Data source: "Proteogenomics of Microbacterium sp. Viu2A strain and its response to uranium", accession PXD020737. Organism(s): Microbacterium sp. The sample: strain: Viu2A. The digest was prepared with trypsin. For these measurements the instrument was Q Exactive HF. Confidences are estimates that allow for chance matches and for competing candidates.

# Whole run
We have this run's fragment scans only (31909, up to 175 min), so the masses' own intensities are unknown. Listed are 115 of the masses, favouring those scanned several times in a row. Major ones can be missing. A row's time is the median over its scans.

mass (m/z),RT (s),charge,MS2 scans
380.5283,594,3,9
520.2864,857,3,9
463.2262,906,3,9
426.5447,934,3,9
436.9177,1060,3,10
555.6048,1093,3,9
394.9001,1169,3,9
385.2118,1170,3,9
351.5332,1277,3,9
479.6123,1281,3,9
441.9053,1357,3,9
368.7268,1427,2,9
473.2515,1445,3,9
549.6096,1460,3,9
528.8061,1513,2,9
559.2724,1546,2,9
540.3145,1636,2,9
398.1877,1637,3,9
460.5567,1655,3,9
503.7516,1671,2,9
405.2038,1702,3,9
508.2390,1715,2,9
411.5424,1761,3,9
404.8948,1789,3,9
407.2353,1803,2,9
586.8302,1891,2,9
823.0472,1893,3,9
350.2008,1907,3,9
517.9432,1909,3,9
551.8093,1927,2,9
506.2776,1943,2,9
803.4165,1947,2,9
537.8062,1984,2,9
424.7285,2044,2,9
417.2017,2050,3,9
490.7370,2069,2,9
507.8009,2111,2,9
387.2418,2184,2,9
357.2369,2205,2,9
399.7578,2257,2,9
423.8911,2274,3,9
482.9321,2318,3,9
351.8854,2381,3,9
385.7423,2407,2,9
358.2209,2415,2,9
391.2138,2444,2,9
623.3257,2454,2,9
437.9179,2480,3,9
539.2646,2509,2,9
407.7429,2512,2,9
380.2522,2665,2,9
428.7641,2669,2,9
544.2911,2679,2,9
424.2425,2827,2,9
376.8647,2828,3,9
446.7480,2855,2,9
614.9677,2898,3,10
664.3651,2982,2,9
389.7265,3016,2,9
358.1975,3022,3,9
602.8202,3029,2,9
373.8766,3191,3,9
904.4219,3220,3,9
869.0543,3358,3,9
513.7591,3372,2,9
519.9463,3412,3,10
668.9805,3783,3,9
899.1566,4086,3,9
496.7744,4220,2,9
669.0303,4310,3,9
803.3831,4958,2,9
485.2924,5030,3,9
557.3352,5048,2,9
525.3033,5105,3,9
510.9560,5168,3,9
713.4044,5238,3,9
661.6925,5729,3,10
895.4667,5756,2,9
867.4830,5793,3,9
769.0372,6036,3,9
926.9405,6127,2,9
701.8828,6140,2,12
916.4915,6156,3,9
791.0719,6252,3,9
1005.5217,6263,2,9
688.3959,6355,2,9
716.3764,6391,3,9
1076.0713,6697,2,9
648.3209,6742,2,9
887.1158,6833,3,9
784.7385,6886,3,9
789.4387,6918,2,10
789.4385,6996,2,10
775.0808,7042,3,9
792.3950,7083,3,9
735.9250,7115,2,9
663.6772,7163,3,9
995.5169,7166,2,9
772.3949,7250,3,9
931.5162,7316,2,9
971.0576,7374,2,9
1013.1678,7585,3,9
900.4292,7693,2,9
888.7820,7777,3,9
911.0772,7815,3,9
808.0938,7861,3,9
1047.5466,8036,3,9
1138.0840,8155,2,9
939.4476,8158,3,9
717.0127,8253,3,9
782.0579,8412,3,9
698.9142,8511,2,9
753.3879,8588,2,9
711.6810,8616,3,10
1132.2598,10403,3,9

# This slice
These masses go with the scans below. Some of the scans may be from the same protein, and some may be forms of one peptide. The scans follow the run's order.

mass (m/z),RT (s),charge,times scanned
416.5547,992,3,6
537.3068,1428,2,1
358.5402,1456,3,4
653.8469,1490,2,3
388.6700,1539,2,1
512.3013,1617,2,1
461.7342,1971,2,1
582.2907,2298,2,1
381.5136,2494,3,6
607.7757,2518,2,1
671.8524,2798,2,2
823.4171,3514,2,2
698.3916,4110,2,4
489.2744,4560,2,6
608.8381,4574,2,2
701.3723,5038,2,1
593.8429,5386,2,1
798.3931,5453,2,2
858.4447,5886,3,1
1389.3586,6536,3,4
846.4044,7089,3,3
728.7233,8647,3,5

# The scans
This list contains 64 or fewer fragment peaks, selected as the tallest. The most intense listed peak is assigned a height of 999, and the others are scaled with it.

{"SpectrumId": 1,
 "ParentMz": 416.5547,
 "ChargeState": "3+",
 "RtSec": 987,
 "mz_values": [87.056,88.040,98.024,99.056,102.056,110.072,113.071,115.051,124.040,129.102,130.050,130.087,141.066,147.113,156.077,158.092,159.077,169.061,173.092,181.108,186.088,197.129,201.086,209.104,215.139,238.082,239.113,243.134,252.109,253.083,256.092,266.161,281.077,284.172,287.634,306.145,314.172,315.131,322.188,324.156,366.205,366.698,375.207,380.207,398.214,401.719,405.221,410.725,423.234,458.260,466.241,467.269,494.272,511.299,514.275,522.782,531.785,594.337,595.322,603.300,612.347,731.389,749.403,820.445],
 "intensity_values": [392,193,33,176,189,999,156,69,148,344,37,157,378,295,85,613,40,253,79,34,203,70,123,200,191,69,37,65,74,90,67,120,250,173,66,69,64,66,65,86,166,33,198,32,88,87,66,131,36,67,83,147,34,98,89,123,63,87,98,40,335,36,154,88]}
Match: NAELAHTLNHK
Reliability: 0.99
Peak annotations: 87.056 [a1], 102.056 [E immonium], 110.072 [H immonium], 129.102 [y1-H2O], 130.087 [y1-NH3], 147.113 [y1], 158.092 [a2], 169.061 [b2-NH3], 173.092 [AE-CO internal], 181.108 [AH-CO internal], 186.088 [b2], 197.129 [TL-H2O internal], 201.086 [AE internal], 209.104 [AH internal], 215.139 [TL internal], 239.113 [HT internal], 243.134 [EL internal], 252.109 [NH internal], 266.161 [y2-H2O], 284.172 [y2], 314.172 [AEL internal], 315.131 [b3], 322.188 [LAH internal], 366.205 [y6-H2O++], 375.207 [y6++], 380.207 [y3-H2O], 398.214 [y3], 401.719 [y7-H2O++], 410.725 [y7++], 423.234 [LAHT internal], 458.260 [y8-H2O++], 466.241 [HTLN internal], 467.269 [y8++], 494.272 [y4-NH3], 511.299 [y4], 522.782 [y9-H2O++], 531.785 [y9++], 594.337 [y5-H2O], 595.322 [y5-NH3], 612.347 [y5], 731.389 [y6-H2O], 749.403 [y6], 820.445 [y7]

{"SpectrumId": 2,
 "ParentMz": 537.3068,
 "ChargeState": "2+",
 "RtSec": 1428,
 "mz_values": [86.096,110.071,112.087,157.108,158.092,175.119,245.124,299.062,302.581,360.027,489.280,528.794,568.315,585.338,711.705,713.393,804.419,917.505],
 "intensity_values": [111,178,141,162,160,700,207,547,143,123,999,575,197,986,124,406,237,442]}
Match: RLTVDQVSR
Reliability: 0.99
Peak annotations: 86.096 [L/I immonium], 112.087 [R-NH3 immonium], 157.108 [y1-H2O], 158.092 [y1-NH3], 175.119 [y1], 245.124 [y2-NH3], 489.280 [y4], 528.794 [parent-NH3++], 585.338 [b5], 713.393 [b6], 804.419 [y7], 917.505 [y8]

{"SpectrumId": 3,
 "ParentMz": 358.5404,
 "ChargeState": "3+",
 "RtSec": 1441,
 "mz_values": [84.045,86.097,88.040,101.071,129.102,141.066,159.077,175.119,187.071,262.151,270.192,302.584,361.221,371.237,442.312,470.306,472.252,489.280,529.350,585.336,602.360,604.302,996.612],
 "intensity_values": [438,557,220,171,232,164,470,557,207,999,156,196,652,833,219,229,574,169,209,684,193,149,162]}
Same neutral mass as scan 2, at another charge and at about the same time. Recurring here: scan 2's b5, y1 and y4.
Match: RLTVDQVSR
Reliability: 0.99
Peak annotations: 84.045 [Q-NH3 immonium], 86.097 [L/I immonium], 88.040 [D immonium], 101.071 [Q immonium], 175.119 [y1], 262.151 [y2], 270.192 [b2], 361.221 [y3], 371.237 [b3], 442.312 [a4], 470.306 [b4], 472.252 [y4-NH3], 489.280 [y4], 585.336 [b5], 604.302 [y5]

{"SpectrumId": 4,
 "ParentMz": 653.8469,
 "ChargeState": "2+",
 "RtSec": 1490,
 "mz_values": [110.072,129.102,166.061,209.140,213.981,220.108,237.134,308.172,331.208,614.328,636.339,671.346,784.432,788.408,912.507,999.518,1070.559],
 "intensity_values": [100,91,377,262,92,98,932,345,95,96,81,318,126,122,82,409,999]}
Match: VHASQLGPGEGVR
Reliability: 0.99
Peak annotations: 110.072 [H immonium], 209.140 [a2], 237.134 [b2], 308.172 [b3], 331.208 [y3], 614.328 [y6], 636.339 [b6], 671.346 [y7], 784.432 [y8], 999.518 [y10], 1070.559 [y11]

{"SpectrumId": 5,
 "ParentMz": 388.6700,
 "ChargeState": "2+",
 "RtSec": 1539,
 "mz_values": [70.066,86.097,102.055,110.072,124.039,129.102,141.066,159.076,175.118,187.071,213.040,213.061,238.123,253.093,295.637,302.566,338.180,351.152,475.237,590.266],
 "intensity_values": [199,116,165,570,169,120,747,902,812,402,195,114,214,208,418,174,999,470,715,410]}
Match: GEGDGWR
Reliability: 0.55
Lower-ranked matches: none of these [0.45]
Peak annotations: 102.055 [E immonium], 159.076 [a2], 175.118 [y1], 187.071 [b2], 295.637 [y5++], 351.152 [y6-H2O++], 590.266 [y5]

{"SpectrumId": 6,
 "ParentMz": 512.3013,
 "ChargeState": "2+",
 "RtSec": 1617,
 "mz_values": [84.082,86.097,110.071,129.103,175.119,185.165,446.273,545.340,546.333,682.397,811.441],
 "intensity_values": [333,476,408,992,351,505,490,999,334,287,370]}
Match: LVEHVIASR
Reliability: 0.99
Peak annotations: 86.097 [L/I immonium], 110.071 [H immonium], 175.119 [y1], 185.165 [a2], 446.273 [y4], 545.340 [y5], 682.397 [y6], 811.441 [y7]

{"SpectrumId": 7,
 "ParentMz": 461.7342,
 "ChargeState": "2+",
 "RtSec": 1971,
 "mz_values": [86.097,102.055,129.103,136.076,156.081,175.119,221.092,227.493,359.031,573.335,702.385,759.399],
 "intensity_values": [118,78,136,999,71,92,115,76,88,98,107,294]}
Match: YGEGEIVR
Reliability: 0.99
Peak annotations: 86.097 [L/I immonium], 102.055 [E immonium], 136.076 [Y immonium], 175.119 [y1], 221.092 [b2], 573.335 [y5], 702.385 [y6], 759.399 [y7]

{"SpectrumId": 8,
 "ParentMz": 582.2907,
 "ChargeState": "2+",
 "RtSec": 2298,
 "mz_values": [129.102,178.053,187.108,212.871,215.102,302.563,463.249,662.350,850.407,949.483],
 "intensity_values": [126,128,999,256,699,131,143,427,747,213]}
Match: DVVGMAQTGTGK
Reliability: 0.90
Peak annotations: 129.102 [y1-H2O], 187.108 [a2], 215.102 [b2], 463.249 [y5], 662.350 [y7], 850.407 [y9], 949.483 [y10]

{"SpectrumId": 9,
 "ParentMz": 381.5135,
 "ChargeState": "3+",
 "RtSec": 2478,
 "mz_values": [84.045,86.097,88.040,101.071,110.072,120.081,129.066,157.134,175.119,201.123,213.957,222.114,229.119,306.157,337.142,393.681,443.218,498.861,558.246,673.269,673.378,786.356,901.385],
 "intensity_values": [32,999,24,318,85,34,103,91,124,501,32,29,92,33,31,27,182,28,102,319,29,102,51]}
Match: GAIDIDDHMR
Reliability: 0.99
Peak annotations: 86.097 [L/I immonium], 88.040 [D immonium], 101.071 [a2], 110.072 [H immonium], 129.066 [b2], 175.119 [y1], 201.123 [ID-CO internal], 222.114 [y3++], 229.119 [ID internal], 306.157 [y2], 337.142 [y5++], 393.681 [y6++], 443.218 [y3], 558.246 [y4], 673.269 [y5], 786.356 [y6], 901.385 [y7]

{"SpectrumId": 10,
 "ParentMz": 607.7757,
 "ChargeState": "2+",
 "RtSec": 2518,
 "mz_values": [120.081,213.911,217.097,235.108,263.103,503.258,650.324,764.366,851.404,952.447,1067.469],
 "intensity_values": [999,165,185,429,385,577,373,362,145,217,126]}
Match: FDTSNFGGGNAK
Reliability: 0.99
Peak annotations: 120.081 [F immonium], 235.108 [a2], 263.103 [b2], 503.258 [y6], 650.324 [y7], 764.366 [y8], 851.404 [y9], 952.447 [y10], 1067.469 [y11]

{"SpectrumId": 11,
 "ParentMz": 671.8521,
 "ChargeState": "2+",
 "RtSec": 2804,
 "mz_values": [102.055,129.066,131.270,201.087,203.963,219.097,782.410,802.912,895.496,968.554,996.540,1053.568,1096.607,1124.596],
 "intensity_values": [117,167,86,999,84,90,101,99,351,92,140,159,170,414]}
Match: VLDRPNSLTGAEA
Reliability: 0.90
Peak annotations: 102.055 [E immonium], 129.066 [GA internal], 201.087 [y2-H2O], 219.097 [y2], 782.410 [b7], 895.496 [b8], 968.554 [a9], 996.540 [b9], 1053.568 [b10], 1096.607 [a11], 1124.596 [b11]

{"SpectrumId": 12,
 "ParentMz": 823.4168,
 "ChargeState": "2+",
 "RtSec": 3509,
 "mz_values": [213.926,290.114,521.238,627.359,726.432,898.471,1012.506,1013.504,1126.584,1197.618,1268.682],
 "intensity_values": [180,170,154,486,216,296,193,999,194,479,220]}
Match: GYSAAAINGDVPQVQR
Reliability: 0.90
Peak annotations: 290.114 [b3-H2O], 521.238 [b6], 627.359 [y5], 726.432 [y6], 898.471 [y8], 1012.506 [y9]

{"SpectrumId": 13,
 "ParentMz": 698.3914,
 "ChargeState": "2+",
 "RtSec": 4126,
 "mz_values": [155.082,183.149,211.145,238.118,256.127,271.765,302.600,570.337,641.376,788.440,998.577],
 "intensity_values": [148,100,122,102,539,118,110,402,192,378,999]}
Match: AAPGTPIFAPAGVAR
Reliability: 0.90
Peak annotations: 155.082 [PG internal], 183.149 [PI-CO internal], 211.145 [PI internal], 238.118 [PGT-H2O internal], 256.127 [PGT internal], 570.337 [y6], 641.376 [y7], 788.440 [y8], 998.577 [y10]

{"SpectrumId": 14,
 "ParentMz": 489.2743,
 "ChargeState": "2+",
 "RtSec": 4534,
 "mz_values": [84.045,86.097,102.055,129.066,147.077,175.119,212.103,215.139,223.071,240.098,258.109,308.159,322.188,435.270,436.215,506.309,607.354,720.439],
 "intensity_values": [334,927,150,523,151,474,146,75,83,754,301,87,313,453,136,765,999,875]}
Match: no peptide assigned

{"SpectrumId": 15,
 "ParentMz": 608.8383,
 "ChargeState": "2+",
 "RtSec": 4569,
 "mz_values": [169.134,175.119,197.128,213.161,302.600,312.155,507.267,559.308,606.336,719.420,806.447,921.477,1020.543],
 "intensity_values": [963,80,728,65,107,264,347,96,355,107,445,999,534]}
Match: VPVDSLVFGQR
Reliability: 0.99
Peak annotations: 169.134 [a2], 175.119 [y1], 197.128 [b2], 213.161 [LV internal], 312.155 [PVD internal], 507.267 [y4], 559.308 [y10++], 606.336 [y5], 719.420 [y6], 806.447 [y7], 921.477 [y8], 1020.543 [y9]

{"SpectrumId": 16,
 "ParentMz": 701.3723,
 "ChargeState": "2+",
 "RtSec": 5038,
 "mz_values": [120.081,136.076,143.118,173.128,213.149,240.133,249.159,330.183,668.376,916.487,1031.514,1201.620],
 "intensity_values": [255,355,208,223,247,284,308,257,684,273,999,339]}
Match: VTGIDFTPEIGPR
Reliability: 0.90
Peak annotations: 120.081 [F immonium], 173.128 [a2], 240.133 [b3-H2O], 668.376 [y6], 916.487 [y8], 1031.514 [y9], 1201.620 [y11]

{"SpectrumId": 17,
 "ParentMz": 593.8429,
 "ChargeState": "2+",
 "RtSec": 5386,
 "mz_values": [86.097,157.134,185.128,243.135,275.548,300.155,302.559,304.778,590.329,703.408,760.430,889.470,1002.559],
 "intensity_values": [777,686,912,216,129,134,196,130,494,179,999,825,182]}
Match: ALLEGLSALSGR
Reliability: 0.90
Peak annotations: 86.097 [L/I immonium], 157.134 [a2], 185.128 [b2], 243.135 [LE internal], 300.155 [LEG internal], 590.329 [y6], 703.408 [y7], 760.430 [y8], 889.470 [y9], 1002.559 [y10]

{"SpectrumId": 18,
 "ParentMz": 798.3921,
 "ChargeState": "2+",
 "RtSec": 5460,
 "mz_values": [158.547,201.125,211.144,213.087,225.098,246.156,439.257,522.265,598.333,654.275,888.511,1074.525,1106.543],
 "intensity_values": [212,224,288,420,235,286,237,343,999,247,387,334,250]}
Match: FRADNLIEDFEAR
Reliability: 0.90
Peak annotations: 246.156 [y2], 522.265 [y4], 1074.525 [b9], 1106.543 [y9]

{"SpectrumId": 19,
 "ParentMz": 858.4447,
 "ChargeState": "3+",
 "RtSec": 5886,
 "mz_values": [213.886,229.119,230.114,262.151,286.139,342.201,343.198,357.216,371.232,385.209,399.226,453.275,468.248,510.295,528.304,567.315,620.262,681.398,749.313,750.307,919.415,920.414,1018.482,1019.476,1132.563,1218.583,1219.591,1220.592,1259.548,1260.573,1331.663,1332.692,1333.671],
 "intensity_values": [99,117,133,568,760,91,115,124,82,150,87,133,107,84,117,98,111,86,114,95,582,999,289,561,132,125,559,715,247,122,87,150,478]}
Match: no confident match
Some peaks fit a peptide that may have been co-isolated: VGEVLSLVGLEGEGDSR (2+, m/z 858.44): 262.151 [y2], 286.139 [b3], 385.209 [b4], 620.262 [y6], 919.415 [y9], 1018.482 [y10]

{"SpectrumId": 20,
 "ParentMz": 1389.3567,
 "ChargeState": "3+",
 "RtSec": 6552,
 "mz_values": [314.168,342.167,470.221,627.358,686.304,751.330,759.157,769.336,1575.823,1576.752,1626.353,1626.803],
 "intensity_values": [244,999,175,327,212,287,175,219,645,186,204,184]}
Match: (+42.01)-ADIQDTTETPQNFSTSTPETDVVEAAPRPVLSVPGAAVGR
Reliability: 0.60
Lower-ranked matches: none of these [0.40]
Peak annotations: 314.168 [a3], 342.167 [b3], 470.221 [b4], 627.358 [y7], 686.304 [b6], 769.336 [b7-H2O]

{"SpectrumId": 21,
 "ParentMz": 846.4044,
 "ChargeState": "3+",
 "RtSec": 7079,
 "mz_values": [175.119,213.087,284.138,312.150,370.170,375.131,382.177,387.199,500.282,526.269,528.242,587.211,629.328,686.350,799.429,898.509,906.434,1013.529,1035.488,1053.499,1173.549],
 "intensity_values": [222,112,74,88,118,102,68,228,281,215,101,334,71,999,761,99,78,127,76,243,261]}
Match: SGPASQPWLEPDVC(+57.02)DVIGELPDR
Reliability: 0.99
Peak annotations: 175.119 [y1], 213.087 [PD internal], 284.138 [PW internal], 370.170 [y3-NH3], 375.131 [DVC(+57.02) internal], 382.177 [b5-H2O], 387.199 [y3], 500.282 [y4], 526.269 [PWLE internal], 528.242 [b6], 587.211 [PDVC(+57.02)D internal], 629.328 [y5], 686.350 [y6], 799.429 [y7], 898.509 [y8], 1013.529 [y9], 1035.488 [b10-H2O], 1053.499 [b10], 1173.549 [y10]

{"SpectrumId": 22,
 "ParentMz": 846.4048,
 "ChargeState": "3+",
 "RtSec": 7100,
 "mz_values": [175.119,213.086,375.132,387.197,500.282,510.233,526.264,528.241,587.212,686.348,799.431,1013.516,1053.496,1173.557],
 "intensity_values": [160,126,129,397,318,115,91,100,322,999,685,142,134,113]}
The same precursor as scan 21 and at about the same time. Shared peaks include scan 21's b10, y1, y3, y4, y6, y7, y9 and y10.
Match: SGPASQPWLEPDVC(+57.02)DVIGELPDR
Reliability: 0.90
Peak annotations: 175.119 [y1], 213.086 [PD internal], 375.132 [DVC(+57.02) internal], 387.197 [y3], 500.282 [y4], 510.233 [b6-H2O], 526.264 [PWLE internal], 528.241 [b6], 587.212 [PDVC(+57.02)D internal], 686.348 [y6], 799.431 [y7], 1013.516 [y9], 1053.496 [b10], 1173.557 [y10]

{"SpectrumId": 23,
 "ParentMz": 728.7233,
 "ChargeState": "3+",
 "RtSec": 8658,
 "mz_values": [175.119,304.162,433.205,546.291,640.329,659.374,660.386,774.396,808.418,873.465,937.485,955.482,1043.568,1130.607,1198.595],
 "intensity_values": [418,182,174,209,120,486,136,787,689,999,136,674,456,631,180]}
Match: TPTPGVSPAFVSGIVDLIEER
Reliability: 0.99
Peak annotations: 175.119 [y1], 304.162 [y2], 433.205 [y3], 546.291 [y4], 640.329 [b7], 659.374 [y5], 774.396 [y6], 808.418 [b9], 873.465 [y7], 937.485 [b10-H2O], 955.482 [b10], 1043.568 [y9], 1130.607 [y10], 1198.595 [b13]

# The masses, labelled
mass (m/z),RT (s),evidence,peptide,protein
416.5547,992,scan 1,NAELAHTLNHK,lpdA
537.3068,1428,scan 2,RLTVDQVSR,NAD(P)H-quinone dehydrogenase (A0AAD3ZYS6)
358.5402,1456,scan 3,RLTVDQVSR,NAD(P)H-quinone dehydrogenase (A0AAD3ZYS6)
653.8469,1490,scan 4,VHASQLGPGEGVR,hutI
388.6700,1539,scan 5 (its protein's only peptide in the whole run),GEGDGWR (uncertain),"Thioesterase TesA-like domain-containing protein (A0A4Y3QRM7), if the peptide is right (rests on one peptide)"
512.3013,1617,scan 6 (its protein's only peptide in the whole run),LVEHVIASR,FHA domain-containing protein (A0AAD3X150) (rests on one peptide)
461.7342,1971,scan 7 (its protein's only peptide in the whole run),YGEGEIVR,NUDIX hydrolase (A0ACD4BA02) (rests on one peptide)
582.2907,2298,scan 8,DVVGMAQTGTGK,deaD
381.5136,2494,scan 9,GAIDIDDHMR,lpdA
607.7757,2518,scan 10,FDTSNFGGGNAK,M20/M25/M40 family metallo-hydrolase (A0ACD4BAY0)
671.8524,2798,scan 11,VLDRPNSLTGAEA,Alpha-ketoacid dehydrogenase subunit beta (A0ACD4B147)
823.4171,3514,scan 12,GYSAAAINGDVPQVQR,deaD
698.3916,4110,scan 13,AAPGTPIFAPAGVAR,MBL fold metallo-hydrolase (A0AAD3X544)
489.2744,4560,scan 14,no label,-
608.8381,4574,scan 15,VPVDSLVFGQR,M20/M25/M40 family metallo-hydrolase (A0ACD4BAY0)
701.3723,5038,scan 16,VTGIDFTPEIGPR,UDP-glucose 4-epimerase (A0A4Y4B8C2)
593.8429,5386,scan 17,ALLEGLSALSGR,M20/M25/M40 family metallo-hydrolase (A0ACD4BAY0)
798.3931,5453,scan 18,FRADNLIEDFEAR,Glycine--tRNA ligase (A0ACD4B4R8)
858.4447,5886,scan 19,no label,-
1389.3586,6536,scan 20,(+42.01)-ADIQDTTETPQNFSTSTPETDVVEAAPRPVLSVPGAAVGR (uncertain),"rpsI, if the peptide is right"
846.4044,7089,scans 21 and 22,SGPASQPWLEPDVC(+57.02)DVIGELPDR,Ferrochelatase (A0ACD4B174)
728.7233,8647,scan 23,TPTPGVSPAFVSGIVDLIEER,Ferrochelatase (A0ACD4B174)

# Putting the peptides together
- Scans 1 and 9: 2 peptides of Dihydrolipoyl dehydrogenase (lpdA, A0ACD4B9U1, Microbacterium maritypicum). These scans cover residues 55-65 and 290-299 of its 465 residues.
- Scans 8 and 12: 2 peptides of ATP-dependent RNA helicase DeaD (deaD, A0AAD4A0C5, Microbacterium maritypicum). These scans cover residues 52-63 and 276-291 of its 608 residues.
- Scans 10, 15 and 17: 3 peptides of M20/M25/M40 family metallo-hydrolase (NMQ05_09200, A0ACD4BAY0, Microbacterium maritypicum). These scans cover residues 19-30, 246-257 and 412-422 of its 431 residues.
- Scans 21, 22 and 23: 2 peptides of Ferrochelatase (NMQ05_09365, A0ACD4B174, Microbacterium maritypicum). These scans cover residues 268-290 and 331-351 of its 394 residues.